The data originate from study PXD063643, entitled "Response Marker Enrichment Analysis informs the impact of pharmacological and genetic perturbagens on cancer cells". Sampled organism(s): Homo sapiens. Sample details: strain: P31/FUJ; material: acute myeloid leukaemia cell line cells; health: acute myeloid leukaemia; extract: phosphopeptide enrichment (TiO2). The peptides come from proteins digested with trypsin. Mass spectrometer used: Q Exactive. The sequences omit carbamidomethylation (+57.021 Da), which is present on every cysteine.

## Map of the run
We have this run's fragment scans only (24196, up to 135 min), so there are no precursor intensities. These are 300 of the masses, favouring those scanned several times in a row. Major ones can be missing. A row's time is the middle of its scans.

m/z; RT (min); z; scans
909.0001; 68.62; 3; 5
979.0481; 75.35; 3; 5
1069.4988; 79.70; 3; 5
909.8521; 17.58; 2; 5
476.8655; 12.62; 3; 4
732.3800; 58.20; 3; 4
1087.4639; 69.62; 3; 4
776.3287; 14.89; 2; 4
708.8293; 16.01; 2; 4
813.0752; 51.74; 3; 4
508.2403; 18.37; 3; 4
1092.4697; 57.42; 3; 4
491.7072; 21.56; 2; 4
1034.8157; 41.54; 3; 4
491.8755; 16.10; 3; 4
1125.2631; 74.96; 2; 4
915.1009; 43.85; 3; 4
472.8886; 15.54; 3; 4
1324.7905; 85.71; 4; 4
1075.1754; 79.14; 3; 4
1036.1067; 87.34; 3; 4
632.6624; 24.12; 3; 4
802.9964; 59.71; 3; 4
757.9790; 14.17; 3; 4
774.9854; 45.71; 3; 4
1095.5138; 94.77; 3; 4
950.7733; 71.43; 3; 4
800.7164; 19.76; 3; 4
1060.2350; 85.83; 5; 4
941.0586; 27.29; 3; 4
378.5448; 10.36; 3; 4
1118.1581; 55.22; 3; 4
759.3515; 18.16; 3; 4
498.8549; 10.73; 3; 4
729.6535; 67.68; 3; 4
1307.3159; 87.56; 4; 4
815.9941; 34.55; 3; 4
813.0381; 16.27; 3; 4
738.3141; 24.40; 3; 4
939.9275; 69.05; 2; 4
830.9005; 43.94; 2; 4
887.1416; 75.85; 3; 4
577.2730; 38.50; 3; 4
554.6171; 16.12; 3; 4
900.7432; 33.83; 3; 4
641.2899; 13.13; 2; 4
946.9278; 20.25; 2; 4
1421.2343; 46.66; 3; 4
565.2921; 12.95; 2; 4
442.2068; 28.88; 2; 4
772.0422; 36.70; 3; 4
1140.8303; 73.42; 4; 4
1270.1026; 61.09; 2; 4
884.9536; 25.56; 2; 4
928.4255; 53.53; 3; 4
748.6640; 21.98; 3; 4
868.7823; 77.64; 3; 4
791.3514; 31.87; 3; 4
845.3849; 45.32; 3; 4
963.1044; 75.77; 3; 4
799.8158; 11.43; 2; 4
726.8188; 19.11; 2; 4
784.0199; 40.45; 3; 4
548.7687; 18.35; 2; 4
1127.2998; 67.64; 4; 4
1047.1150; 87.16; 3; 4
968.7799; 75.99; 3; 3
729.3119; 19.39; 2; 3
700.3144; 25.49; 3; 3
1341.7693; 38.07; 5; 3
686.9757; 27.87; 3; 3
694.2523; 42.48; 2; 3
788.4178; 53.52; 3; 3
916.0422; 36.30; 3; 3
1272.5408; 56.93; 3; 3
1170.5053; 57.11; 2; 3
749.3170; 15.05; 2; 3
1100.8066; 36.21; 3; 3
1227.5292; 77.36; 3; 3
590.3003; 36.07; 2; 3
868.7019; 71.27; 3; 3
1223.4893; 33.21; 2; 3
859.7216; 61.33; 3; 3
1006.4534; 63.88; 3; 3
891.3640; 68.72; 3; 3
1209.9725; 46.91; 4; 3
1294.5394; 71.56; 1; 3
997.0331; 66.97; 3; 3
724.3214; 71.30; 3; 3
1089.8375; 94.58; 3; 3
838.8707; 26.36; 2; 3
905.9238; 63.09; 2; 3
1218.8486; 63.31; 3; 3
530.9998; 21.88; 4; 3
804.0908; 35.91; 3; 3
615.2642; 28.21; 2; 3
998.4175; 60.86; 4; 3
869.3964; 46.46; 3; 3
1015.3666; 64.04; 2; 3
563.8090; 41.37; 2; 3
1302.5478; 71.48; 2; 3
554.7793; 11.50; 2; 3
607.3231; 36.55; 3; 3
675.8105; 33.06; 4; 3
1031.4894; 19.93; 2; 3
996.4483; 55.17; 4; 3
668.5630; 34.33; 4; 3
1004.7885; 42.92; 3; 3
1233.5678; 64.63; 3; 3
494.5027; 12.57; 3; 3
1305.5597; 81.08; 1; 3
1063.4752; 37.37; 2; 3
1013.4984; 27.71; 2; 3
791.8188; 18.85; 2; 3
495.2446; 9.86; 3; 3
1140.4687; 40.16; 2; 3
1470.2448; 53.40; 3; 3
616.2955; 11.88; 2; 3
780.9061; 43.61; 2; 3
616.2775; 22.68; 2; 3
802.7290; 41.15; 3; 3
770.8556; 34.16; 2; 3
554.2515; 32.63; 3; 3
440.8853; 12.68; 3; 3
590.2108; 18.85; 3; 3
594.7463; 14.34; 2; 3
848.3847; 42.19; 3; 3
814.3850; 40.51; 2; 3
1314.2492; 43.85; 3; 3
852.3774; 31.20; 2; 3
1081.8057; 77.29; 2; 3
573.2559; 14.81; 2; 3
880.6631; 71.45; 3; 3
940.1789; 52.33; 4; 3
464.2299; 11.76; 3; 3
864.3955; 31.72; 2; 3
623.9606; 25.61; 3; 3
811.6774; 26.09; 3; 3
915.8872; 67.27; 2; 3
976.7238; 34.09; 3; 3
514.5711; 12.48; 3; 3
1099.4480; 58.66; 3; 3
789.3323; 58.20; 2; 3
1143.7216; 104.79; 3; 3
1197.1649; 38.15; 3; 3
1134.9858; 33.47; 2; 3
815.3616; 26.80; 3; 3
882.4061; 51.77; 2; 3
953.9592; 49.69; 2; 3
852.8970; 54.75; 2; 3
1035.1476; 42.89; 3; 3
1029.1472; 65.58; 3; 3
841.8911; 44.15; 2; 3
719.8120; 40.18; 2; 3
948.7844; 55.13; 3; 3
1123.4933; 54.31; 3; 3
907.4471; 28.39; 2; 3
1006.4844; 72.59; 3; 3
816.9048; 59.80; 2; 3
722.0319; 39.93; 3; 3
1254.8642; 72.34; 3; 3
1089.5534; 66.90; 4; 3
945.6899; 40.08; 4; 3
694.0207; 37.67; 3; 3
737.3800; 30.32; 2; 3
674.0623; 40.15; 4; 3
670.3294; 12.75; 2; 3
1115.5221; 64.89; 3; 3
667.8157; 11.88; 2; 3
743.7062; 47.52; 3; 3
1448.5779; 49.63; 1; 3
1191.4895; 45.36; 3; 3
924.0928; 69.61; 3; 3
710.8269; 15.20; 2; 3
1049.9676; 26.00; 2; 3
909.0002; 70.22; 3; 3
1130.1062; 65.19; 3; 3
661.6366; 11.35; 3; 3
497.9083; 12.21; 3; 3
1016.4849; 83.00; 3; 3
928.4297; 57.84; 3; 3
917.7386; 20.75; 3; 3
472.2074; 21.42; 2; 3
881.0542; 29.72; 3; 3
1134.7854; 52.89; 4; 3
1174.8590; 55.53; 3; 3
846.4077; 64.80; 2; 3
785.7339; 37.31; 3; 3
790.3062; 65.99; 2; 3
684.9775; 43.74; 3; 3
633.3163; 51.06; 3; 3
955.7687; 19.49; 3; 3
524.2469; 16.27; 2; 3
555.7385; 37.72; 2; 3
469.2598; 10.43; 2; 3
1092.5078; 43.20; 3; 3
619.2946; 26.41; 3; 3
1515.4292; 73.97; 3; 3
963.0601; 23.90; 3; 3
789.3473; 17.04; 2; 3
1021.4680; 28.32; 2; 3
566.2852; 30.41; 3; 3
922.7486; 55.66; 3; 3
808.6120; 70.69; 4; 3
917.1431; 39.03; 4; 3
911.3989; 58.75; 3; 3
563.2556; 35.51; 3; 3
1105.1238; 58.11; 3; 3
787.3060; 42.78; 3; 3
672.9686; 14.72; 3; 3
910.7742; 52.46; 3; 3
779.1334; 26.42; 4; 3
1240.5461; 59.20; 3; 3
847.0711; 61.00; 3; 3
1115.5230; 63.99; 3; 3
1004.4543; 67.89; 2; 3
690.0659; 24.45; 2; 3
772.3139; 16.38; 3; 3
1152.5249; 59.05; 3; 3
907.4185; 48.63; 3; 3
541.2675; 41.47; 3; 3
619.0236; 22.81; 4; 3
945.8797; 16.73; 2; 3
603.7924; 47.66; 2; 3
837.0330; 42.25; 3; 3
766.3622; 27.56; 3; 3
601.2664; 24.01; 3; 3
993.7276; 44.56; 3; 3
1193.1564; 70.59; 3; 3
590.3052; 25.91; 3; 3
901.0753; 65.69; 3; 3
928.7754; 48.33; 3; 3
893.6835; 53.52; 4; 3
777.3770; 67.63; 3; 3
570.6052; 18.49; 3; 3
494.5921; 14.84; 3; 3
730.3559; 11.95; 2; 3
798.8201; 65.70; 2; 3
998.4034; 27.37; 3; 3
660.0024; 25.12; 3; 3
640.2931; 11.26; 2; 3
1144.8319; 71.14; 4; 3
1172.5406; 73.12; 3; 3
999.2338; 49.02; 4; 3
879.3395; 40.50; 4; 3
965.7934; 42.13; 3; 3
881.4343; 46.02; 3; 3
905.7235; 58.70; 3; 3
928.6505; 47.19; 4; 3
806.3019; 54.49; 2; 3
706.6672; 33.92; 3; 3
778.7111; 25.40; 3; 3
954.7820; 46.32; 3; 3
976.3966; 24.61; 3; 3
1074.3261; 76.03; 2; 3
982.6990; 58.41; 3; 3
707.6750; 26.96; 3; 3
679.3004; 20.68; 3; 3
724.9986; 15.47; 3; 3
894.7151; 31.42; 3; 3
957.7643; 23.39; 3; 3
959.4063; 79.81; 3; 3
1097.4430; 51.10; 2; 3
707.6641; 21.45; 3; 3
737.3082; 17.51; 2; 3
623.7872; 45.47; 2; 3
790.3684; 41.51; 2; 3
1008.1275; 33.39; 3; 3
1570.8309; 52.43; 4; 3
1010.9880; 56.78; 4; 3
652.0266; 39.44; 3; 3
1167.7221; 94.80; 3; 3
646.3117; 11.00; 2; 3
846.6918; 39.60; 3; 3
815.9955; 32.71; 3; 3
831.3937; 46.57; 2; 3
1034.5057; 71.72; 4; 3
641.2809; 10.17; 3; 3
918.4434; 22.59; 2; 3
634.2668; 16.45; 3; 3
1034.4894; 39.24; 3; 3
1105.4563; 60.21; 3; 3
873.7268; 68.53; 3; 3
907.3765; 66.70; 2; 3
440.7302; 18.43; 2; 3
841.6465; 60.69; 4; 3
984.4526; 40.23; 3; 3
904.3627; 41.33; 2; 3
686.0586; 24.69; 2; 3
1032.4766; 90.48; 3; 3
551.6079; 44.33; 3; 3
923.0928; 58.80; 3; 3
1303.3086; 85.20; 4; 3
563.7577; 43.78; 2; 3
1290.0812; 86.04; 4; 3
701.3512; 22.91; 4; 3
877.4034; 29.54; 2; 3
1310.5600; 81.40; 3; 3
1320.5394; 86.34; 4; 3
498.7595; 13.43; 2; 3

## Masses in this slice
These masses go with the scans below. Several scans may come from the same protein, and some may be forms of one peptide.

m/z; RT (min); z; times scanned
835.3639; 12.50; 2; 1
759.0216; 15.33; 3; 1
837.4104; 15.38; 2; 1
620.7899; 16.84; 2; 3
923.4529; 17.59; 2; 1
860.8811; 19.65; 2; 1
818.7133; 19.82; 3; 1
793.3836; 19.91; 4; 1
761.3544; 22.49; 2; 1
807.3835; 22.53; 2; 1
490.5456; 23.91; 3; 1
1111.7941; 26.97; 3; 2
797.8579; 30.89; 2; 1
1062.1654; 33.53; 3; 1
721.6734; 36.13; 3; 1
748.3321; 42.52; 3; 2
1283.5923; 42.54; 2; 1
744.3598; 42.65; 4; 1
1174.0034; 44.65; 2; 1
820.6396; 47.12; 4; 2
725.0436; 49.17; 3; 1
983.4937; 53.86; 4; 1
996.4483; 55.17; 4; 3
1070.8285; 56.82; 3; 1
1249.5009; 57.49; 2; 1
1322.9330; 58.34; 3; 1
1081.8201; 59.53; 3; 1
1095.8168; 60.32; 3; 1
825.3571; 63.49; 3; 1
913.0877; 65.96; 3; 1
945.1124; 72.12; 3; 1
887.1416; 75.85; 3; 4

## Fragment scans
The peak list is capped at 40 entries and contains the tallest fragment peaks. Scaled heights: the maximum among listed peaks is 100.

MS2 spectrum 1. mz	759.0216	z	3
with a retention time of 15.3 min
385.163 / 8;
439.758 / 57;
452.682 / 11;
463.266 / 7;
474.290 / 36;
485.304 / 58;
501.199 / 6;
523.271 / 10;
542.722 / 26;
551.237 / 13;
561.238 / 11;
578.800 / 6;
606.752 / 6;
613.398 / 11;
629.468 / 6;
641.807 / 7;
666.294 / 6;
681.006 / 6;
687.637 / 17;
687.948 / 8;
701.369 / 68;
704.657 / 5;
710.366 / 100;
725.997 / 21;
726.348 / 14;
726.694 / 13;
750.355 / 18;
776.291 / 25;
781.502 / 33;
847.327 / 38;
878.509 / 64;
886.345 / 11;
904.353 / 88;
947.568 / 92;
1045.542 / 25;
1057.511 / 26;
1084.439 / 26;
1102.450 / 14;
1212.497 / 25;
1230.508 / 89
Call: HHQEEDAGPTQPS[Phospho]PAKPQLK 90%
Source protein: INO80 complex subunit B (INO80B, Q9C086)
Assignments:
m/z 452.682: b8++
m/z 474.290: y9-H3PO4++
m/z 485.304: y4
m/z 501.199: b9++
m/z 523.271: y9++
m/z 542.722: b10-H2O++
m/z 561.238: int(PS[Phospho]PAK)
m/z 578.800: y10-NH3++
m/z 606.752: b11-H2O++
m/z 613.398: y5
m/z 726.348: p-H3PO4+++
m/z 776.291: b6
m/z 781.502: y7
m/z 847.327: b7
m/z 886.345: b8-H2O
m/z 904.353: b8
m/z 947.568: y9-H3PO4
m/z 1045.542: y9
m/z 1084.439: b10-H2O
m/z 1102.450: b10
m/z 1212.497: b11-H2O
m/z 1230.508: b11

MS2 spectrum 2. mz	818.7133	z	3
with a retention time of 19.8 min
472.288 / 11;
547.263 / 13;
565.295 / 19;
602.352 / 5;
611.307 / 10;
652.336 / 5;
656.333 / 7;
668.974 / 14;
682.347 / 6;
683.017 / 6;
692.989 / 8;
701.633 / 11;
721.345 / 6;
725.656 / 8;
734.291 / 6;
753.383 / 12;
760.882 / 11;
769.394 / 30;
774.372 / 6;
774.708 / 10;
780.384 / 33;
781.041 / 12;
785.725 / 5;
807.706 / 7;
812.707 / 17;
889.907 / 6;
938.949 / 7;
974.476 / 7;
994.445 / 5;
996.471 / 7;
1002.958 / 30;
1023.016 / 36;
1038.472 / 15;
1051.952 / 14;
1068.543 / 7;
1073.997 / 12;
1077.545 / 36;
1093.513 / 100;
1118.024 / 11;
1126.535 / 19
Call: QNS[Phospho]PAGNKENIKPNETSPSFSK 90%
Source protein: Ataxin-2 (ATXN2, Q99700)
Assignments:
m/z 547.263: y10++
m/z 565.295: y5
m/z 611.307: y11++
m/z 652.336: y6
m/z 682.347: y19+++
m/z 753.383: y7
m/z 780.384: y14-H2O++
m/z 812.707: p-H2O+++
m/z 974.476: y18++
m/z 996.471: y9
m/z 1023.016: y19++
m/z 1093.513: y10

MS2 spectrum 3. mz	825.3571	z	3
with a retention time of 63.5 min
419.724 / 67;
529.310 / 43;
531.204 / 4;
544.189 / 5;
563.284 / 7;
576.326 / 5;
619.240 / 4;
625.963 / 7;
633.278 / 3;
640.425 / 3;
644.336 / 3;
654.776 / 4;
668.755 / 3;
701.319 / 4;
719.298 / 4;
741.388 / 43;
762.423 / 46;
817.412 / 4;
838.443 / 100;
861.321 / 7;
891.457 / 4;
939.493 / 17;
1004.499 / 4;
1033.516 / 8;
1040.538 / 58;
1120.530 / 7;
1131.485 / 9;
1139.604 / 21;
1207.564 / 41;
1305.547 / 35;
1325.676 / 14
Call: S[Phospho]FSTGS[Phospho]DLGHWVTTPPDIPGSR 25%; alternatively S[Phospho]FS[Phospho]TGSDLGHWVTTPPDIPGSR 20%; alternatively SFS[Phospho]TGS[Phospho]DLGHWVTTPPDIPGSR 15%; alternatively S[Phospho]FST[Phospho]GSDLGHWVTTPPDIPGSR 10%
Source protein: Mitochondrial outer membrane protein SLC25A46 (SLC25A46, Q96AG3), if the peptide is right
Assignments for the first candidate:
m/z 419.724: y8++
m/z 529.310: y5
m/z 619.240: b11-H3PO4++
m/z 644.336: y6
m/z 719.298: b13-H3PO4++
m/z 741.388: y7
m/z 838.443: y8
m/z 939.493: y9
m/z 1040.538: y10
m/z 1139.604: y11
m/z 1325.676: y12

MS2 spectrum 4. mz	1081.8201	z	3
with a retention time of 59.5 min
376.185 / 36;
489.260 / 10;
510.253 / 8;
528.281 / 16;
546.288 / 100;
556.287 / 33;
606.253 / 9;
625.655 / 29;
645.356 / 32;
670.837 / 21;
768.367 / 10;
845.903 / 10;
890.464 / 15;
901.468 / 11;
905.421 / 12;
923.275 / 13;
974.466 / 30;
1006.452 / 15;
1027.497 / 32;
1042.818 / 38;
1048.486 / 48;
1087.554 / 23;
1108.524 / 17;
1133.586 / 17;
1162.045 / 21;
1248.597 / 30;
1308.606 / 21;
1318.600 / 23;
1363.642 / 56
Call: FSLAHSM[Oxidation]LAISGHLDS[Phospho]DDDSGSGSLVGIDNK with an M+2 precursor 45%; alternatively FSLAHSM[Oxidation]LAIS[Phospho]GHLDSDDDSGSGSLVGIDNK with an M+2 precursor 40%
Source protein: TSC22 domain family protein 4 (TSC22D4, Q9Y3Q8)
Assignments for the first candidate:
m/z 376.185: y3
m/z 489.260: y4
m/z 528.281: y5-H2O
m/z 546.288: y5
m/z 556.287: b5
m/z 645.356: y6
m/z 974.466: b9
m/z 1048.486: p-H3PO4+++
m/z 1087.554: b10
m/z 1133.586: y12
m/z 1248.597: y13
m/z 1363.642: y14

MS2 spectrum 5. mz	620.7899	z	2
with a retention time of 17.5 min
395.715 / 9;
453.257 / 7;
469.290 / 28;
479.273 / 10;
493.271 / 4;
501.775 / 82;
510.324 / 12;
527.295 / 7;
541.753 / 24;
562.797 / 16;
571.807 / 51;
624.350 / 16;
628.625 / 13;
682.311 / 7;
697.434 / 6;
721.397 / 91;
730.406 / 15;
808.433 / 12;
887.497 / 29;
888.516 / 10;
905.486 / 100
Call: S[Phospho]APPSPPPPGTR 98%
Source protein: G-protein-signaling modulator 3 (GPSM3, Q9Y4H4)
Assignments:
m/z 395.715: y8-H2O++
m/z 501.775: y10++
m/z 527.295: y5
m/z 571.807: p-H3PO4++
m/z 624.350: y6
m/z 721.397: y7
m/z 808.433: y8
m/z 905.486: y9

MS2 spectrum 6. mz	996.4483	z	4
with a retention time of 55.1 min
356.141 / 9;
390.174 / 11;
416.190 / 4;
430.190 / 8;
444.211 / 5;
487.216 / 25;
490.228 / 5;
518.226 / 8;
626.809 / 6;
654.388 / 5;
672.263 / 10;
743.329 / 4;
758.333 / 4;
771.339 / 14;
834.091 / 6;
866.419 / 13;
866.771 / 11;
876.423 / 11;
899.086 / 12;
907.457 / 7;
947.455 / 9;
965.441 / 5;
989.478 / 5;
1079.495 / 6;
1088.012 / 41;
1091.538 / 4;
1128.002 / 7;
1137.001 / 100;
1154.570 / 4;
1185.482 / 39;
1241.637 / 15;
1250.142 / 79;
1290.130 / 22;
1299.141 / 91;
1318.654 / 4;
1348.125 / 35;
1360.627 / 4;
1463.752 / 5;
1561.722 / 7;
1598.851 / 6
Call: M[Oxidation]ELGAPEEMGQVPPLDSRPS[Phospho]S[Phospho]PALYFTHDASLVHK 15%; alternatively M[Oxidation]ELGAPEEMGQVPPLDSRPSS[Phospho]PALYFT[Phospho]HDASLVHK 10%; alternatively M[Oxidation]ELGAPEEMGQVPPLDS[Phospho]RPSS[Phospho]PALYFTHDASLVHK 5%; alternatively M[Oxidation]ELGAPEEMGQVPPLDSRPSS[Phospho]PALY[Phospho]FTHDASLVHK 5%
Source protein: TSC22 domain family protein 4 (TSC22D4, Q9Y3Q8), if the peptide is right
Assignments for the first candidate:
m/z 390.174: b3
m/z 518.226: b5
m/z 654.388: y6
m/z 672.263: int(PEEMGQ)
m/z 758.333: y19+++
m/z 899.086: y23+++
m/z 1088.012: y19-H3PO4++
m/z 1128.002: y19-H2O++
m/z 1137.001: y19++
m/z 1299.141: y23-H3PO4++
m/z 1348.125: y23++
m/z 1598.851: y14

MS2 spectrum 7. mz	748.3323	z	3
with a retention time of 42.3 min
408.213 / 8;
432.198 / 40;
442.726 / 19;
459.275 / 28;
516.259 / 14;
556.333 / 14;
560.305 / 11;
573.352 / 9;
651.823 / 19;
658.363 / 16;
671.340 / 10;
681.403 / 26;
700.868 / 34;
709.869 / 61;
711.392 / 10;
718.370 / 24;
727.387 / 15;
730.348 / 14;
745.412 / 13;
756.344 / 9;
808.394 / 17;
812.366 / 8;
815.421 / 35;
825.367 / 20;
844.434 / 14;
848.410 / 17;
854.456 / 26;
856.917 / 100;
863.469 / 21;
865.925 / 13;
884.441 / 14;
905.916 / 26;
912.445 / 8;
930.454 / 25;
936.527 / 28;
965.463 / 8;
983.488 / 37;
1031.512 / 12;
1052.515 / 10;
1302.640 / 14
Call: S[Phospho]PHQLLSPSSFS[Phospho]PSATPSQK 90%
Source protein: DNA polymerase alpha subunit B (POLA2, Q14181)
Assignments:
m/z 408.213: y8++
m/z 432.198: b4-H3PO4
m/z 442.726: y9-H3PO4++
m/z 516.259: y10-H3PO4++
m/z 560.305: y5
m/z 651.823: y13-H3PO4++
m/z 658.363: b6-H3PO4
m/z 718.370: y7
m/z 745.412: b7-H3PO4
m/z 756.344: b6
m/z 815.421: y8
m/z 825.367: b7-H2O
m/z 848.410: y16-H2O++
m/z 884.441: y9-H3PO4
m/z 912.445: y17-H2O++
m/z 1031.512: y10-H3PO4
m/z 1302.640: y13-H3PO4

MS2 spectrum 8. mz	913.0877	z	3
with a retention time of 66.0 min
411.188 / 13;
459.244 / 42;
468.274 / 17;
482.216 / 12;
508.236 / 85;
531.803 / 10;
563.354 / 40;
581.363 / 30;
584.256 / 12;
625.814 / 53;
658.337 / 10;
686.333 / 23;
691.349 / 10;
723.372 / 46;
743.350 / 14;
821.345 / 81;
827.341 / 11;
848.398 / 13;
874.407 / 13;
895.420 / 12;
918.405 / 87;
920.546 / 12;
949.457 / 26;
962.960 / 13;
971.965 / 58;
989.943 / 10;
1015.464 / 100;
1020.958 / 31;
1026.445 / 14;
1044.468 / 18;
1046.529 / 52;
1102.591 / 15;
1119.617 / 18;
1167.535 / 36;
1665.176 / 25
Call: TPGVLLPGAGGAAGFGMTS[Phospho]PPPPTS[Phospho]PSR 25%; alternatively TPGVLLPGAGGAAGFGMT[Phospho]SPPPPTS[Phospho]PSR 15%; alternatively TPGVLLPGAGGAAGFGMTS[Phospho]PPPPTSPS[Phospho]R 5%
Source protein: E1A-binding protein p400 (EP400, Q96L91) (or a close relative), if the peptide is right
Assignments for the first candidate:
m/z 411.188: y7++
m/z 459.244: y9-H3PO4++
m/z 468.274: b5
m/z 508.236: y9++
m/z 563.354: b6-H2O
m/z 581.363: b6
m/z 723.372: y7-H3PO4
m/z 821.345: y7
m/z 918.405: y8
m/z 1015.464: y9
m/z 1119.617: b14

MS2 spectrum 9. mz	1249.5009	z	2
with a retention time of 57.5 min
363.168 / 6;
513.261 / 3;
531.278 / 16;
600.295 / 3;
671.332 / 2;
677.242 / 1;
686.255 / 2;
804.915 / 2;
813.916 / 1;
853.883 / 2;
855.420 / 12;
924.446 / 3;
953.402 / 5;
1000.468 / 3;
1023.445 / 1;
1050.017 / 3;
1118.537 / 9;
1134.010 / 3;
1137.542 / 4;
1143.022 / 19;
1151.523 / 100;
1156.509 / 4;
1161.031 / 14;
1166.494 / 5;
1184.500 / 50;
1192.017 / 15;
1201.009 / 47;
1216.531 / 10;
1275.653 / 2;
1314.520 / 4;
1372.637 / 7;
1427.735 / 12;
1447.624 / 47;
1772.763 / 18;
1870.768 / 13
Call: SSEFEDFWRPPS[Phospho]PSAS[Phospho]PASEK 85%
Source protein: Zinc finger protein Gfi-1 (GFI1, Q99684)
Assignments:
m/z 513.261: y5-H2O
m/z 531.278: y5
m/z 600.295: y6-H3PO4
m/z 671.332: y7-H3PO4
m/z 677.242: b6-H2O
m/z 855.420: y9-H3PO4
m/z 953.402: y9
m/z 1156.509: a9
m/z 1166.494: b9-H2O
m/z 1184.500: b9
m/z 1216.531: y12-H3PO4
m/z 1314.520: y12
m/z 1372.637: y13-H3PO4
m/z 1447.624: b12-H3PO4

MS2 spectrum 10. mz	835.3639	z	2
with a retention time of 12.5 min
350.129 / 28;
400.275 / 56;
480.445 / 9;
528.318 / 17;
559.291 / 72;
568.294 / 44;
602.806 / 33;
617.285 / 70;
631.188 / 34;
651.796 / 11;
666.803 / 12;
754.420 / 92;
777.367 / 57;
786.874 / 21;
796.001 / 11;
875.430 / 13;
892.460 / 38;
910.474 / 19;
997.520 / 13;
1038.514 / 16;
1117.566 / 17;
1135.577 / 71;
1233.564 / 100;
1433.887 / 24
Call: YADSPGASS[Phospho]PEQPKR 85%; alternatively YADSPGAS[Phospho]SPEQPKR 5%
Source protein: ETS-related transcription factor Elf-1 (ELF1, P32519)
Assignments for the first candidate:
m/z 568.294: y11-H3PO4++
m/z 617.285: y11++
m/z 651.796: y12-H2O++
m/z 754.420: y6
m/z 910.474: y8-H3PO4
m/z 1135.577: y11-H3PO4
m/z 1233.564: y11

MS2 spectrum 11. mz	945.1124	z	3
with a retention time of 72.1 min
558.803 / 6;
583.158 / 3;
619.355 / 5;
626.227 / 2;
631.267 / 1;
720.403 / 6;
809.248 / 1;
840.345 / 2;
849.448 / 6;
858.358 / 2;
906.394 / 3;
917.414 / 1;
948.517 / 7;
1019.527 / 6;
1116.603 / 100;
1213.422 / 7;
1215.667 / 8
Call: none found

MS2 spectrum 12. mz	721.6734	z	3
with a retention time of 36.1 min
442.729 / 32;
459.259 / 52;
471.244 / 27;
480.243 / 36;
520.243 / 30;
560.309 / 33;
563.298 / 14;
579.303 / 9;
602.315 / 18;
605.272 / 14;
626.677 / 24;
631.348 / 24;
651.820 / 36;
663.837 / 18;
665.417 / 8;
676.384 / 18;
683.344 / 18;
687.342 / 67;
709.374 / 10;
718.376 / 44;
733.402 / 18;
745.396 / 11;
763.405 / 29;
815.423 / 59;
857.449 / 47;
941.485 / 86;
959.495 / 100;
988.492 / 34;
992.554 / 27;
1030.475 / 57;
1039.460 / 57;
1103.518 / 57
Relative to scan 7, the neutral mass is about 79.98 Da lighter. Shared peaks include scan 7's y5, y7 and y8.
Call: SPHQLLSPSSFS[Phospho]PSATPSQK 75%; alternatively SPHQLLSPSS[Phospho]FSPSATPSQK 10%
Source protein: DNA polymerase alpha subunit B (POLA2, Q14181)
Assignments for the first candidate:
m/z 442.729: y9-H3PO4++
m/z 459.259: y4
m/z 560.309: y5
m/z 563.298: b5
m/z 631.348: y6
m/z 651.820: y13-H3PO4++
m/z 676.384: b6
m/z 718.376: y7
m/z 745.396: b7-H2O
m/z 763.405: b7
m/z 815.423: y8

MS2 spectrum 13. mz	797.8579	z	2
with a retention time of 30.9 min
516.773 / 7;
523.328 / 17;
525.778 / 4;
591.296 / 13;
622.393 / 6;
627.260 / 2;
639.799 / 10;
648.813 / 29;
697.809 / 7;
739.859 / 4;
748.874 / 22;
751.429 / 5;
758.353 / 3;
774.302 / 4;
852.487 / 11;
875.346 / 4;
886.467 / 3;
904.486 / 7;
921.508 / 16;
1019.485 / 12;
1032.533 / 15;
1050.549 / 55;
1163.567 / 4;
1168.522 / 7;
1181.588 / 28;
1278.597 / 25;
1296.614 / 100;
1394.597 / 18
Call: TVDMES[Phospho]TEVFTKK 95%
Source protein: Alpha-S2-casein (CSN1S2, P02663, Bos taurus), a common contaminant
Assignments:
m/z 523.328: y4
m/z 525.778: y9-H3PO4++
m/z 591.296: y10-H3PO4++
m/z 622.393: y5
m/z 648.813: y11-H3PO4++
m/z 697.809: y11++
m/z 748.874: p-H3PO4++
m/z 751.429: y6
m/z 852.487: y7
m/z 875.346: b8-H3PO4
m/z 921.508: y8-H3PO4
m/z 1019.485: y8
m/z 1050.549: y9-H3PO4
m/z 1181.588: y10-H3PO4
m/z 1296.614: y11-H3PO4
m/z 1394.597: y11

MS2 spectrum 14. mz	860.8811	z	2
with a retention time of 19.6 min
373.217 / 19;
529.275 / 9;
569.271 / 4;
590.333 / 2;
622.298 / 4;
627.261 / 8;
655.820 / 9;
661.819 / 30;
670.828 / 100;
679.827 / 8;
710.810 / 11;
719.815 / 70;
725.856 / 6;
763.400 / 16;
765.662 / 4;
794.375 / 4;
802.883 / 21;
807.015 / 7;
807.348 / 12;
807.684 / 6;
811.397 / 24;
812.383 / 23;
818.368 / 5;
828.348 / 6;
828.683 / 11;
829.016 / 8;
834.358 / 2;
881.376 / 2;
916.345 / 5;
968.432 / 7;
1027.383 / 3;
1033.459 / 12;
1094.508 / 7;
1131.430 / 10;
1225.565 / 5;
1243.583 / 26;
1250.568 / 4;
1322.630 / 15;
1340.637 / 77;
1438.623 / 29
Call: PGQPPLSQSSDSS[Phospho]PTR 80%; alternatively PGQPPLSQSSDS[Phospho]SPTR 10%
Source protein: Bifunctional glutamate/proline--tRNA ligase (EPRS1, P07814)
Assignments for the first candidate:
m/z 373.217: y3
m/z 529.275: y5-H3PO4
m/z 590.333: b6
m/z 622.298: y12-H3PO4++
m/z 627.261: y5
m/z 670.828: y13-H3PO4++
m/z 710.810: y13-H2O++
m/z 719.815: y13++
m/z 818.368: y8-H3PO4
m/z 916.345: y8
m/z 1027.383: y9-NH3
m/z 1033.459: y10-H3PO4
m/z 1094.508: b11
m/z 1131.430: y10
m/z 1243.583: y12-H3PO4
m/z 1250.568: b13-H3PO4
m/z 1340.637: y13-H3PO4
m/z 1438.623: y13

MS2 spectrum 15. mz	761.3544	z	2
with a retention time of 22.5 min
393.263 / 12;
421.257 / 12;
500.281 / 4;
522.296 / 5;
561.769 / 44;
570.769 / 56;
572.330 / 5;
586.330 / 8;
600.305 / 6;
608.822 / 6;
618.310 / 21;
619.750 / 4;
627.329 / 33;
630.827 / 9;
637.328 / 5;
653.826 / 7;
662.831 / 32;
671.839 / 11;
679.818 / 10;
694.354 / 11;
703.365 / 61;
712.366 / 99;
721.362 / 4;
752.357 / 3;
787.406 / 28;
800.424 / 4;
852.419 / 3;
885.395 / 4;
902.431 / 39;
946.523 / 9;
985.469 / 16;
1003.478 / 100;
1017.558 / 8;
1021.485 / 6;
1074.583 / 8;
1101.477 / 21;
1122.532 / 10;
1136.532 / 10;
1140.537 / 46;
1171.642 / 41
Call: GILHTDSQS[Phospho]QSLR 40%; alternatively GILHTDSQSQS[Phospho]LR 40%; alternatively GILHTDS[Phospho]QSQSLR 15%
Source protein: Tyrosine-protein phosphatase non-receptor type 14 (PTPN14, Q15678)
Assignments for the first candidate:
m/z 421.257: b4
m/z 522.296: b5
m/z 570.769: y10-H3PO4++
m/z 619.750: y10++
m/z 637.328: b6
m/z 712.366: p-H3PO4++
m/z 752.357: p-H2O++
m/z 787.406: y7-H3PO4
m/z 852.419: b8
m/z 885.395: y7
m/z 902.431: y8-H3PO4
m/z 1003.478: y9-H3PO4
m/z 1101.477: y9
m/z 1136.532: b11-H3PO4
m/z 1140.537: y10-H3PO4

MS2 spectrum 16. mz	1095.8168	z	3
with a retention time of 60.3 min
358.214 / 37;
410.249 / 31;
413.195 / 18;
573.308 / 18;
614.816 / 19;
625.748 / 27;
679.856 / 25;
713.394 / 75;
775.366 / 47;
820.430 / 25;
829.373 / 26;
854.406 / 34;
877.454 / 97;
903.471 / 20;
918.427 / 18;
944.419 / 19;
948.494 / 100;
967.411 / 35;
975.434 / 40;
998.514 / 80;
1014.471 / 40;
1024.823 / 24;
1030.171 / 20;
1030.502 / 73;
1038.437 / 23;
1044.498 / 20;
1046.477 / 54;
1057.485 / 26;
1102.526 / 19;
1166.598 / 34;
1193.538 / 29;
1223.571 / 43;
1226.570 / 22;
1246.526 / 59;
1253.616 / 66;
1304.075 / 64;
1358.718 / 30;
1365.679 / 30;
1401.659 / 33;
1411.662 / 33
Call: ARLS[Phospho]YSDKNLIDSM[Oxidation]DQSAFAGFS[Phospho]FVNPK with an M+1 precursor 80%; alternatively ARLSYS[Phospho]DKNLIDSM[Oxidation]DQSAFAGFS[Phospho]FVNPK with an M+1 precursor 10%
Source protein: Protein kinase C delta type (PRKCD, Q05655)
Assignments for the first candidate:
m/z 358.214: y3
m/z 410.249: b4-H3PO4
m/z 573.308: b5-H3PO4
m/z 679.856: b12-H3PO4++
m/z 775.366: b7-H3PO4
m/z 820.430: y7-H3PO4
m/z 854.406: b15-H3PO4++
m/z 877.454: y8-H3PO4
m/z 903.471: b8-H3PO4
m/z 918.427: y7
m/z 948.494: y9-H3PO4
m/z 967.411: b16++
m/z 975.434: y8
m/z 1046.477: y9
m/z 1166.598: y11-H3PO4
m/z 1193.538: y10
m/z 1253.616: y12-H3PO4
m/z 1358.718: b12-H3PO4

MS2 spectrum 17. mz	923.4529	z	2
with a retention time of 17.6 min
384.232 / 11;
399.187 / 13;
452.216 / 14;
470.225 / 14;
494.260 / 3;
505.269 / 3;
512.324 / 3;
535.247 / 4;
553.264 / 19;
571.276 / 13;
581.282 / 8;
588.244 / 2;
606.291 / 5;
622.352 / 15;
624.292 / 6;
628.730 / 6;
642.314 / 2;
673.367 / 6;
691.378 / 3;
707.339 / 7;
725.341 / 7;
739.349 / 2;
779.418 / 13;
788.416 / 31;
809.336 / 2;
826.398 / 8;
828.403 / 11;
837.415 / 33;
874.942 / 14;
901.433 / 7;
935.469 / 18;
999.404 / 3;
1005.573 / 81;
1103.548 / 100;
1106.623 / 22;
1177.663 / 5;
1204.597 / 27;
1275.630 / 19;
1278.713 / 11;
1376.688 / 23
Call: TAPAETATPAPVEKS[Phospho]PAK 99%
Source protein: Histone H1.5 (H1-5, P16401)
Assignments:
m/z 384.232: y4-H3PO4
m/z 399.187: int(PAET)
m/z 452.216: b5-H2O
m/z 470.225: b5
m/z 494.260: int(PAPVE)
m/z 512.324: y5-H3PO4
m/z 553.264: b6-H2O
m/z 571.276: b6
m/z 624.292: b7-H2O
m/z 642.314: b7
m/z 725.341: b8-H2O
m/z 739.349: y6
m/z 788.416: y16-H3PO4++
m/z 828.403: y16-H2O++
m/z 837.415: y16++
m/z 935.469: y8
m/z 1005.573: y10-H3PO4
m/z 1103.548: y10
m/z 1106.623: y11-H3PO4
m/z 1177.663: y12-H3PO4
m/z 1204.597: y11
m/z 1275.630: y12
m/z 1278.713: y13-H3PO4
m/z 1376.688: y13

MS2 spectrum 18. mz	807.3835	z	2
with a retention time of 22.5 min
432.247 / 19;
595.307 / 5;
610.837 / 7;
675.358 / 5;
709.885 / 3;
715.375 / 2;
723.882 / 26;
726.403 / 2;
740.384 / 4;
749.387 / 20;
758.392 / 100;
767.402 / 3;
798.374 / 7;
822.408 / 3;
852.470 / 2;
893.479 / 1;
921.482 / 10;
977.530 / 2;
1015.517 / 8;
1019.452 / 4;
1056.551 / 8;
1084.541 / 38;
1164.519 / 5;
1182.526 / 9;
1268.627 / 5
Call: S[Phospho]PESRPSVVYPSTK 99%
Source protein: Probable helicase with zinc finger domain (HELZ, P42694)
Assignments:
m/z 432.247: y4
m/z 595.307: y5
m/z 610.837: y11++
m/z 675.358: y12++
m/z 715.375: y13-NH3++
m/z 723.882: y13++
m/z 758.392: p-H3PO4++
m/z 798.374: p-H2O++
m/z 822.408: b8-H3PO4
m/z 921.482: b9-H3PO4
m/z 977.530: y9
m/z 1019.452: b9
m/z 1084.541: b10-H3PO4
m/z 1164.519: b10-H2O
m/z 1182.526: b10
m/z 1268.627: b12-H3PO4

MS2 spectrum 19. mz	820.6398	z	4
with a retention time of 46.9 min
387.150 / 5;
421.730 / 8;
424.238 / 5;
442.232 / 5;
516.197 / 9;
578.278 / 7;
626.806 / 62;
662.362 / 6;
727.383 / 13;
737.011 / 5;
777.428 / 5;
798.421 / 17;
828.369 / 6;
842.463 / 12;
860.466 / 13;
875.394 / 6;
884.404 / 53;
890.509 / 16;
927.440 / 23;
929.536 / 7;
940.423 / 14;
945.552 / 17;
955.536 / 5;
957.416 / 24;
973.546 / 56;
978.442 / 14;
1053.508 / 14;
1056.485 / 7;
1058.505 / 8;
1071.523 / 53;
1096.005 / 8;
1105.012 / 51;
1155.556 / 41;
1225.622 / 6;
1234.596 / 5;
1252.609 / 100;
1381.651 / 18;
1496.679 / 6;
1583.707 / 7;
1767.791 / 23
Call: T[Phospho]PPRDLPTIPGVTSPSSDEPPMEASQSHLR 90%
Source protein: Eukaryotic translation initiation factor 4E-binding protein 1 (EIF4EBP1, Q13541)
Assignments:
m/z 387.150: int(PSSD)
m/z 442.232: int(PGVTS)
m/z 578.278: y10++
m/z 626.806: y11++
m/z 662.362: b6-H3PO4
m/z 727.383: y6
m/z 737.011: y21+++
m/z 798.421: y7
m/z 860.466: b8-H3PO4
m/z 875.394: y16-H2O++
m/z 884.404: y16++
m/z 940.423: b8-H2O
m/z 973.546: b9-H3PO4
m/z 978.442: y18++
m/z 1053.508: b9-H2O
m/z 1056.485: y20++
m/z 1058.505: y9
m/z 1071.523: b9
m/z 1096.005: y21-H2O++
m/z 1105.012: y21++
m/z 1155.556: y10
m/z 1234.596: y11-H2O
m/z 1252.609: y11
m/z 1381.651: y12
m/z 1496.679: y13
m/z 1583.707: y14
m/z 1767.791: y16

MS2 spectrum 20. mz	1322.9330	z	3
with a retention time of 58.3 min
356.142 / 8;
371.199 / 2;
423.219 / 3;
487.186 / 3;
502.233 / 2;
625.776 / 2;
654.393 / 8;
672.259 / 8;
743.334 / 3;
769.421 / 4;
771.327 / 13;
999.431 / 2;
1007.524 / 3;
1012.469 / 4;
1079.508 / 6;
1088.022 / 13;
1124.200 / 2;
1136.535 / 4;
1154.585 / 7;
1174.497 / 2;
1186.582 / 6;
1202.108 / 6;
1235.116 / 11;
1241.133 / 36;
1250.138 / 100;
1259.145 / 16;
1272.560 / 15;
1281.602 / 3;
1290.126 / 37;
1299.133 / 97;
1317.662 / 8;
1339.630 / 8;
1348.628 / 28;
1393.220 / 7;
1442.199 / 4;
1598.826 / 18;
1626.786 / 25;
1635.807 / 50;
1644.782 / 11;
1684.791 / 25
Call: MELGAPEEMGQVPPLDS[Phospho]RPSS[Phospho]PALYFTHDASLVHK 50%; alternatively MELGAPEEMGQVPPLDSRPS[Phospho]S[Phospho]PALYFTHDASLVHK 35%; alternatively MELGAPEEMGQVPPLDS[Phospho]RPS[Phospho]SPALYFTHDASLVHK 5%
Source protein: TSC22 domain family protein 4 (TSC22D4, Q9Y3Q8)
Assignments for the first candidate:
m/z 487.186: int(PEEM)
m/z 502.233: b5
m/z 654.393: y6
m/z 769.421: y7
m/z 1007.524: y9
m/z 1088.022: y19-H3PO4++
m/z 1154.585: y10
m/z 1272.560: b12
m/z 1299.133: y23-H3PO4++
m/z 1317.662: y11
m/z 1598.826: y14

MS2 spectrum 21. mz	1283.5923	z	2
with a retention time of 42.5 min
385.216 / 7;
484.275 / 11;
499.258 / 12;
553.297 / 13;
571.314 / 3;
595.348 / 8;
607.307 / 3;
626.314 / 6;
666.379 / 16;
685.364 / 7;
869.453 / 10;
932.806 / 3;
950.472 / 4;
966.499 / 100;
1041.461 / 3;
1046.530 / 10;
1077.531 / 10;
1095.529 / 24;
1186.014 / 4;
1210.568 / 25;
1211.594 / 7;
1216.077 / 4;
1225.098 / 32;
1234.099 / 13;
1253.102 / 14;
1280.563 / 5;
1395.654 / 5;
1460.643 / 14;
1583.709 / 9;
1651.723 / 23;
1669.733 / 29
Call: VAELALSLSS[Phospho]TSDDEPPSSVSHGAK with an M+2 precursor 25%; alternatively VAELALSLS[Phospho]STSDDEPPSSVSHGAK with an M+2 precursor 20%; alternatively VAELALS[Phospho]LSSTSDDEPPSSVSHGAK with an M+2 precursor 20%; alternatively VAELALSLSSTS[Phospho]DDEPPSSVSHGAK with an M+2 precursor 15%
Source protein: Cap-specific mRNA (nucleoside-2'-O-)-methyltransferase 1 (CMTR1, Q8N1G2), if the peptide is right
Assignments for the first candidate:
m/z 484.275: b5
m/z 499.258: y5
m/z 666.379: b7-H2O
m/z 685.364: y7
m/z 869.453: y9
m/z 966.499: y10
m/z 1077.531: y11-H2O
m/z 1095.529: y11
m/z 1210.568: y12
m/z 1669.733: y17-H3PO4

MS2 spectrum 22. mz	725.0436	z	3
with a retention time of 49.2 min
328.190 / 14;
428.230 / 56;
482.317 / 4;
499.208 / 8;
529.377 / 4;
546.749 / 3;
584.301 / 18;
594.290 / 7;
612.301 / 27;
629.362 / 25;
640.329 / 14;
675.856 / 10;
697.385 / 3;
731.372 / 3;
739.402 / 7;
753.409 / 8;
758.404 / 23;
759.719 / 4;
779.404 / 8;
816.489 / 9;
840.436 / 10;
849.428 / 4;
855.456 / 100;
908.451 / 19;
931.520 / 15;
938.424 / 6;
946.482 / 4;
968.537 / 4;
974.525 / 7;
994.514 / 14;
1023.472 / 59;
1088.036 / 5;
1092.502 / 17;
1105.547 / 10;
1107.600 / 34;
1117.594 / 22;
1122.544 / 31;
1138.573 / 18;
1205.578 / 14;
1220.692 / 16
Call: S[Phospho]VSLVKDEPGLLPEGGSALPK 60%; alternatively SVS[Phospho]LVKDEPGLLPEGGSALPK 30%
Source protein: NHS-like protein 2 (NHSL2, Q5HYW2)
Assignments for the first candidate:
m/z 428.230: y9++
m/z 546.749: b10++
m/z 594.290: b11-H2O++
m/z 629.362: y7
m/z 731.372: y15-H2O++
m/z 758.404: y8
m/z 840.436: b8-H3PO4
m/z 855.456: y9
m/z 938.424: b8
m/z 968.537: y10
m/z 994.514: b10-H3PO4
m/z 1092.502: b10
m/z 1107.600: b11-H3PO4
m/z 1205.578: b11
m/z 1220.692: b12-H3PO4

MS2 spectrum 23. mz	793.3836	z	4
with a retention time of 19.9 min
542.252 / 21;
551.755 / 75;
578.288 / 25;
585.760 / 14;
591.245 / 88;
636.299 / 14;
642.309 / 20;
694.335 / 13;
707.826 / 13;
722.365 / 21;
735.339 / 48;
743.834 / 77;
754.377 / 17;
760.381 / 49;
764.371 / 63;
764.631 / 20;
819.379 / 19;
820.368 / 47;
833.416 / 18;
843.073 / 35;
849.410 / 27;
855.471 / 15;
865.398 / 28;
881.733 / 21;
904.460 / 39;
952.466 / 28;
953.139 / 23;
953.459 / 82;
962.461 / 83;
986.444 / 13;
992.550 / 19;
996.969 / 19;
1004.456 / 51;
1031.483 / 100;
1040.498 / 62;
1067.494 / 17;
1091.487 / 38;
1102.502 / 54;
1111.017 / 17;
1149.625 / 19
Call: AKAEKPPLSASS[Phospho]PQQRPPEPETGESAGTSR 50%; alternatively AKAEKPPLS[Phospho]ASSPQQRPPEPETGESAGTSR 5%
Source protein: TSC22 domain family protein 4 (TSC22D4, Q9Y3Q8), if the peptide is right
Assignments for the first candidate:
m/z 578.288: y6
m/z 707.826: y14++
m/z 865.398: y9
m/z 881.733: y25+++
m/z 953.459: y18-H2O++
m/z 962.461: y18++
m/z 996.969: y19-H3PO4++
m/z 1040.498: b19++
m/z 1091.487: y11
m/z 1149.625: b12-H3PO4

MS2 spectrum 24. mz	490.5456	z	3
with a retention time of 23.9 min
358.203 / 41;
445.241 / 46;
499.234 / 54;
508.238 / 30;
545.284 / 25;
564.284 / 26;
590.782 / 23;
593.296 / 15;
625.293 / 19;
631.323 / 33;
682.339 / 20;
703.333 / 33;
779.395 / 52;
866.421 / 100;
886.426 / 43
Call: SS[Phospho]SLEGFHNHFK 30%; alternatively S[Phospho]SSLEGFHNHFK 30%; alternatively SSS[Phospho]LEGFHNHFK 25%
Source protein: GRB2-associated-binding protein 1 (GAB1, Q13480)
Assignments for the first candidate:
m/z 499.234: y8-H2O++
m/z 508.238: y8++
m/z 545.284: y4
m/z 682.339: y5
m/z 886.426: y7

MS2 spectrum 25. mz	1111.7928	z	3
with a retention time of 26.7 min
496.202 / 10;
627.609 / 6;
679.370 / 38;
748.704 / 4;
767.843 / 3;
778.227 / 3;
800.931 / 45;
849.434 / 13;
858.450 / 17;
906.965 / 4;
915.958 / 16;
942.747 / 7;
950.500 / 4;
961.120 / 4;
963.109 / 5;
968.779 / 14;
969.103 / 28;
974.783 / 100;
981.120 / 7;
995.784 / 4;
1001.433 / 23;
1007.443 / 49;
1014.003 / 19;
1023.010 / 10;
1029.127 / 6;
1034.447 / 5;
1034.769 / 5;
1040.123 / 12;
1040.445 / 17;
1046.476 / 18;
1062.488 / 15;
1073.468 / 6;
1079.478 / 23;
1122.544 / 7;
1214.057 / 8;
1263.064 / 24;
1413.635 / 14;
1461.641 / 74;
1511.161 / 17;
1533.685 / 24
Call: SQPPGEDS[Phospho]DT[Phospho]DVDDDSRPPGRPAEVHLER 35%; alternatively S[Phospho]QPPGEDS[Phospho]DTDVDDDSRPPGRPAEVHLER 30%; alternatively S[Phospho]QPPGEDSDT[Phospho]DVDDDSRPPGRPAEVHLER 20%
Source protein: Mediator of DNA damage checkpoint protein 1 (MDC1, Q14676)
Assignments for the first candidate:
m/z 496.202: int(PPGED)
m/z 679.370: y12++
m/z 800.931: y14++
m/z 849.434: y15-H2O++
m/z 858.450: y15++
m/z 906.965: y16-H2O++
m/z 915.958: y16++
m/z 950.500: y8
m/z 1014.003: y18-H2O++
m/z 1023.010: y18++
m/z 1263.064: y22-H3PO4++

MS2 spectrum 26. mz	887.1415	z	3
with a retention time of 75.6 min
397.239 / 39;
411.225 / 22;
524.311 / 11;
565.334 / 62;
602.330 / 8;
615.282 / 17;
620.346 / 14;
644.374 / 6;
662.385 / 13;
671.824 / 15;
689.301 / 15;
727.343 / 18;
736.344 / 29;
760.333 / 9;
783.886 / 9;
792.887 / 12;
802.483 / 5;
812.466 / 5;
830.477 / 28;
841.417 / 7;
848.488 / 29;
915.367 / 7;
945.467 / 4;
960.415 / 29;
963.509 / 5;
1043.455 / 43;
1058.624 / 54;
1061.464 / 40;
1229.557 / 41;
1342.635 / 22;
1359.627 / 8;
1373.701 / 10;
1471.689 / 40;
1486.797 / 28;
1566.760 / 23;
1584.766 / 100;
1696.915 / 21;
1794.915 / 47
Call: VLIHLTMHDY[Phospho]APLVSGALQLLFK 20%; alternatively VT[Phospho]WKPAPGKVVNYRVVYRPHGR 10%
Source protein: Inositol 1,4,5-trisphosphate-gated calcium channel ITPR3 (ITPR3, Q14573), if the peptide is right
Assignments for the first candidate:
m/z 727.343: b12-H2O++
m/z 736.344: b12++
m/z 783.886: b13-H2O++
m/z 792.887: b13++
m/z 1058.624: y10-NH3
m/z 1471.689: b12
m/z 1566.760: b13-H2O
m/z 1584.766: b13

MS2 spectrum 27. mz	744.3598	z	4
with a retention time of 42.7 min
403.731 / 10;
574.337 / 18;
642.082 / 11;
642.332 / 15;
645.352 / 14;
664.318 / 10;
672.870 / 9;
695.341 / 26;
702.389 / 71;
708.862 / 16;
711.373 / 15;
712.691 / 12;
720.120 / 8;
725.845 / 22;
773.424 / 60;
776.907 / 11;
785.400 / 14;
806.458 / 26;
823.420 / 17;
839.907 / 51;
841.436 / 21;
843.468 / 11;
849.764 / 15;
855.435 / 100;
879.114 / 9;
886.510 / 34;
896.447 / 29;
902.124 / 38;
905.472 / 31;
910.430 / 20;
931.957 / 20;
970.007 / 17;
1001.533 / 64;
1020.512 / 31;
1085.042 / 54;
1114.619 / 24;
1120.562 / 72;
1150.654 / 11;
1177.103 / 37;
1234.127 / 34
Call: TAS[Phospho]APNLAETEKETAEHLDLAGASSRPK 75%; alternatively T[Phospho]ASAPNLAETEKETAEHLDLAGASSRPK 25%
Source protein: Liprin-beta-1 (PPFIBP1, Q86W92)
Assignments for the first candidate:
m/z 574.337: y5
m/z 702.389: y7
m/z 773.424: y8
m/z 776.907: y15++
m/z 841.436: y16++
m/z 855.435: y24+++
m/z 879.114: y25+++
m/z 886.510: y9
m/z 905.472: y17++
m/z 970.007: y18++
m/z 1001.533: y10
m/z 1020.512: y19++
m/z 1085.042: y20++
m/z 1114.619: y11
m/z 1120.562: y21++
m/z 1177.103: y22++
m/z 1234.127: y23++

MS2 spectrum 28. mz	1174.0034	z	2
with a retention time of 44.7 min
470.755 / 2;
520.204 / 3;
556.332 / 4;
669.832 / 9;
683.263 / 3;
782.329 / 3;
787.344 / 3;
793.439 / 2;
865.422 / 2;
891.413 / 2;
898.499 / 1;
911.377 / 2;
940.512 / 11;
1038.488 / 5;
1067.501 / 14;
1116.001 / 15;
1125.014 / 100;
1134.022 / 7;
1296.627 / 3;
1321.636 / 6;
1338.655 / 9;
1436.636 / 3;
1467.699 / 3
Call: DFQEYVEPGEDFPAS[Phospho]PQRR 90%
Source protein: Cytoplasmic dynein 1 light intermediate chain 1 (DYNC1LI1, Q9Y6G9)
Assignments:
m/z 520.204: b4
m/z 556.332: y4
m/z 669.832: y12-H3PO4++
m/z 683.263: b5
m/z 782.329: b6
m/z 793.439: y7-H3PO4
m/z 865.422: y15-H3PO4++
m/z 891.413: y7
m/z 911.377: b7
m/z 940.512: y8-H3PO4
m/z 1038.488: y8
m/z 1067.501: y18-H3PO4++
m/z 1125.014: p-H3PO4++
m/z 1338.655: y12-H3PO4
m/z 1436.636: y12
m/z 1467.699: y13-H3PO4

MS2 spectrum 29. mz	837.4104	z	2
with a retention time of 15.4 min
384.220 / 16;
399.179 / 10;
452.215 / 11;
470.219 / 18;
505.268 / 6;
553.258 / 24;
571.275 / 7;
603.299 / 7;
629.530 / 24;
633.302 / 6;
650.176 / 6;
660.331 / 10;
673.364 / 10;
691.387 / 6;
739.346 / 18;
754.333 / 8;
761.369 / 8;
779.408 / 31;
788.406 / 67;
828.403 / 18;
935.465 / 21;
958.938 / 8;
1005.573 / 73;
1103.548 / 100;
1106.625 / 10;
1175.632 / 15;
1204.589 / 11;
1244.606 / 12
Relative to scan 17, the neutral mass is about 172.09 Da lighter. The peaks in common include scan 17's y6, y10 and y11. Moved by the same mass: that scan's b7 to 470.219 (b5 here).
Call: PAETATPAPVEKS[Phospho]PAK 90%
Source protein: Histone H1.5 (H1-5, P16401)
Assignments:
m/z 384.220: y4-H3PO4
m/z 452.215: b5-H2O
m/z 470.219: b5
m/z 553.258: b6-H2O
m/z 571.275: b6
m/z 739.346: y6
m/z 828.403: p-H2O++
m/z 935.465: b10
m/z 1005.573: y10-H3PO4
m/z 1103.548: y10
m/z 1106.625: y11-H3PO4
m/z 1204.589: y11

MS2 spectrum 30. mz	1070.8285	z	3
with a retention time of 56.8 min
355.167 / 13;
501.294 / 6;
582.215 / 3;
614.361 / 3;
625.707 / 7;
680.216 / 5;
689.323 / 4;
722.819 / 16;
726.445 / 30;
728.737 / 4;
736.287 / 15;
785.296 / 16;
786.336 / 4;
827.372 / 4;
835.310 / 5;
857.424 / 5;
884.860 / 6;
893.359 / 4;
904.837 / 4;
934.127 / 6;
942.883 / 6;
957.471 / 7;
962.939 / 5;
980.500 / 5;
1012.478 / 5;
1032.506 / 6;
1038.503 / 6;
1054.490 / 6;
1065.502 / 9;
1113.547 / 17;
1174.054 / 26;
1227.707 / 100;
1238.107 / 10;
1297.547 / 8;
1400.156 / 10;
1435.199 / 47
Call: HDSS[Phospho]GSGHS[Phospho]AFEPLVASGVPASFVPKPGSLK with an M+1 precursor 10%; alternatively HDS[Phospho]SGSGHS[Phospho]AFEPLVASGVPASFVPKPGSLK with an M+1 precursor 10%; alternatively HDSSGS[Phospho]GHS[Phospho]AFEPLVASGVPASFVPKPGSLK with an M+1 precursor 10%; alternatively HDS[Phospho]SGS[Phospho]GHSAFEPLVASGVPASFVPKPGSLK with an M+1 precursor 10%
Source protein: Nuclear envelope pore membrane protein POM 121C (POM121C, A8CG34), if the peptide is right
Assignments for the first candidate:
m/z 501.294: y5
m/z 614.361: y12++
m/z 680.216: b12++
m/z 726.445: y7
m/z 728.737: b13++
m/z 736.287: b14-H3PO4++
m/z 893.359: b18-H3PO4++
m/z 904.837: b17-H2O++
m/z 942.883: b19-H3PO4++
m/z 1227.707: y12

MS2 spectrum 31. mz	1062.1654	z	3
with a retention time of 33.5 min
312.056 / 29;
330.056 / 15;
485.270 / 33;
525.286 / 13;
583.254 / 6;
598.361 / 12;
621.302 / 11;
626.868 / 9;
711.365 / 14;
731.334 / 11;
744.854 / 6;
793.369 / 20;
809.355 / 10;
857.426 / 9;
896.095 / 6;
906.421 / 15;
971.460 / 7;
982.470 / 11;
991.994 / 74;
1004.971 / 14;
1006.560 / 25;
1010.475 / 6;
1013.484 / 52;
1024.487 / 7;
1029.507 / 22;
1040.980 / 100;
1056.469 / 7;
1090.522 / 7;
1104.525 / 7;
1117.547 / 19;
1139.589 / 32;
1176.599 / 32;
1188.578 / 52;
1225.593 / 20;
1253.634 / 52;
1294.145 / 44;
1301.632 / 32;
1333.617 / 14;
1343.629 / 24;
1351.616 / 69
Call: S[Phospho]SVKTPEPVVPTAPEPHPTTSTDQPVT[Phospho]PK 35%; alternatively SSVKT[Phospho]PEPVVPTAPEPHPTTSTDQPVT[Phospho]PK 25%; alternatively SS[Phospho]VKTPEPVVPTAPEPHPTTSTDQPVT[Phospho]PK 20%
Source protein: Mediator of DNA damage checkpoint protein 1 (MDC1, Q14676), if the peptide is right
Assignments for the first candidate:
m/z 485.270: b5-H3PO4
m/z 583.254: b5
m/z 621.302: y5
m/z 711.365: b7-H3PO4
m/z 744.854: y13++
m/z 793.369: y14++
m/z 809.355: b7
m/z 857.426: y16-H3PO4++
m/z 906.421: y16++
m/z 991.994: y19-H3PO4++
m/z 1006.560: b10-H3PO4
m/z 1029.507: p-H3PO4+++
m/z 1040.980: y19++
m/z 1090.522: y20++
m/z 1104.525: b10
m/z 1139.589: y22-H3PO4++
m/z 1188.578: y22++
m/z 1253.634: y12-H3PO4
m/z 1301.632: y24++
m/z 1333.617: y12-H2O
m/z 1343.629: y25-NH3++
m/z 1351.616: y12

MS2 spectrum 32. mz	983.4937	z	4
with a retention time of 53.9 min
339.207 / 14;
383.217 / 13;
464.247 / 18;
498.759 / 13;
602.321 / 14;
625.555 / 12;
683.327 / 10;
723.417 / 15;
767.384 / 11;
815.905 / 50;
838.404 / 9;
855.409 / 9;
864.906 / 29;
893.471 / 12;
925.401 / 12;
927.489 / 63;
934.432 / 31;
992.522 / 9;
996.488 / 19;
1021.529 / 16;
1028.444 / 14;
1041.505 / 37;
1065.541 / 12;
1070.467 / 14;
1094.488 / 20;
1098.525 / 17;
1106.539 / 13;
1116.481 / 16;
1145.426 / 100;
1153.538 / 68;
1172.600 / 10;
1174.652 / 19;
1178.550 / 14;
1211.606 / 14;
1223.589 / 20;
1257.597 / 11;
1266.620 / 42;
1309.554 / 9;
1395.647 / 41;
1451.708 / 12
Call: TAPLPPASQTTPLQM[Oxidation]ALNGKPAPPPQSQS[Phospho]PEVEQLGR with an M+1 precursor 85%
Source protein: Nuclear pore complex protein Nup98-Nup96 (NUP98, P52948)
Assignments:
m/z 464.247: y8++
m/z 498.759: y9-H3PO4++
m/z 602.321: y5
m/z 767.384: y14-H3PO4++
m/z 815.905: y15-H3PO4++
m/z 864.906: y15++
m/z 927.489: y8
m/z 992.522: y19-H3PO4++
m/z 1041.505: y19++
m/z 1094.488: y9
m/z 1098.525: y20++
m/z 1211.606: y11-H3PO4

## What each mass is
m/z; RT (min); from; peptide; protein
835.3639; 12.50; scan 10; YADSPGASS[Phospho]PEQPKR (site uncertain); ELF1
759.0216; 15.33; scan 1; HHQEEDAGPTQPS[Phospho]PAKPQLK; INO80B
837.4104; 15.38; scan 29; PAETATPAPVEKS[Phospho]PAK; H1-5
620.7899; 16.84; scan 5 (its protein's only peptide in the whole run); S[Phospho]APPSPPPPGTR; GPSM3 (rests on one peptide)
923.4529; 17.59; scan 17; TAPAETATPAPVEKS[Phospho]PAK; H1-5
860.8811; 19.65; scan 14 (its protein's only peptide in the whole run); PGQPPLSQSSDSS[Phospho]PTR (site uncertain); EPRS1 (rests on one peptide)
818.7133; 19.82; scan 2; QNS[Phospho]PAGNKENIKPNETSPSFSK; ATXN2
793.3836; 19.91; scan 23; AKAEKPPLSASS[Phospho]PQQRPPEPETGESAGTSR (only a guess); TSC22D4, if the peptide is right
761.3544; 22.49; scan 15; GILHTDSQS[Phospho]QSLR (site uncertain); PTPN14
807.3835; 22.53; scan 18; S[Phospho]PESRPSVVYPSTK; HELZ
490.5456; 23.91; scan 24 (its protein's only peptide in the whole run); SS[Phospho]SLEGFHNHFK (site uncertain); GAB1 (rests on one peptide)
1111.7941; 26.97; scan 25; SQPPGEDS[Phospho]DT[Phospho]DVDDDSRPPGRPAEVHLER (site uncertain); MDC1
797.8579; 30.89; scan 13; TVDMES[Phospho]TEVFTKK; CSN1S2 of Bos taurus, a contaminant
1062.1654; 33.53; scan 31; S[Phospho]SVKTPEPVVPTAPEPHPTTSTDQPVT[Phospho]PK (only a guess); MDC1, if the peptide is right
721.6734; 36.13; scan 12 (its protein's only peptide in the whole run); SPHQLLSPSSFS[Phospho]PSATPSQK (site uncertain); POLA2 (rests on one peptide)
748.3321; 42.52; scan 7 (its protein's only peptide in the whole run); S[Phospho]PHQLLSPSSFS[Phospho]PSATPSQK; POLA2 (rests on one peptide)
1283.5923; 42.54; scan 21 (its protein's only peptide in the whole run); VAELALSLSS[Phospho]TSDDEPPSSVSHGAK with an M+2 precursor (only a guess); CMTR1, if the peptide is right (rests on one peptide)
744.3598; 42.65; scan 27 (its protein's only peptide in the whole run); TAS[Phospho]APNLAETEKETAEHLDLAGASSRPK (site uncertain); PPFIBP1 (rests on one peptide)
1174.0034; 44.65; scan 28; DFQEYVEPGEDFPAS[Phospho]PQRR; DYNC1LI1
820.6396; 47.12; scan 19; T[Phospho]PPRDLPTIPGVTSPSSDEPPMEASQSHLR; EIF4EBP1
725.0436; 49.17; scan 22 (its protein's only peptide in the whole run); S[Phospho]VSLVKDEPGLLPEGGSALPK (site uncertain); NHSL2 (rests on one peptide)
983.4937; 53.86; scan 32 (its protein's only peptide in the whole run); TAPLPPASQTTPLQM[Oxidation]ALNGKPAPPPQSQS[Phospho]PEVEQLGR with an M+1 precursor; NUP98 (rests on one peptide)
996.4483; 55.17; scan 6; M[Oxidation]ELGAPEEMGQVPPLDSRPS[Phospho]S[Phospho]PALYFTHDASLVHK (only a guess); TSC22D4, if the peptide is right
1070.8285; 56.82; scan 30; HDSS[Phospho]GSGHS[Phospho]AFEPLVASGVPASFVPKPGSLK with an M+1 precursor (only a guess); POM121C, if the peptide is right
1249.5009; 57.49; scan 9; SSEFEDFWRPPS[Phospho]PSAS[Phospho]PASEK; GFI1
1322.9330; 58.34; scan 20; MELGAPEEMGQVPPLDS[Phospho]RPSS[Phospho]PALYFTHDASLVHK (site uncertain); TSC22D4
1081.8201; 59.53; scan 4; FSLAHSM[Oxidation]LAISGHLDS[Phospho]DDDSGSGSLVGIDNK with an M+2 precursor (site uncertain); TSC22D4
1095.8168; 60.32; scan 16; ARLS[Phospho]YSDKNLIDSM[Oxidation]DQSAFAGFS[Phospho]FVNPK with an M+1 precursor (site uncertain); PRKCD
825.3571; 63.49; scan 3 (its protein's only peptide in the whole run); S[Phospho]FSTGS[Phospho]DLGHWVTTPPDIPGSR (only a guess); SLC25A46, if the peptide is right (rests on one peptide)
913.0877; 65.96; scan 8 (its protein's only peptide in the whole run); TPGVLLPGAGGAAGFGMTS[Phospho]PPPPTS[Phospho]PSR (only a guess); EP400 (or a close relative), if the peptide is right (rests on one peptide)
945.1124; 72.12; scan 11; unassigned; -
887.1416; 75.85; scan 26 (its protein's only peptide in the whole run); VLIHLTMHDY[Phospho]APLVSGALQLLFK (only a guess); ITPR3, if the peptide is right (rests on one peptide)

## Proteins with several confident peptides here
- Scans 4 and 20: 2 peptides of TSC22 domain family protein 4 (TSC22D4, Q9Y3Q8). These scans cover residues 244-278 and 291-321 of its 395 residues. Scans 6 and 23 may belong here too.
- Scans 17 and 29: 2 peptides of Histone H1.5 (H1-5, P16401). These scans cover residues 4-21 of its 226 residues.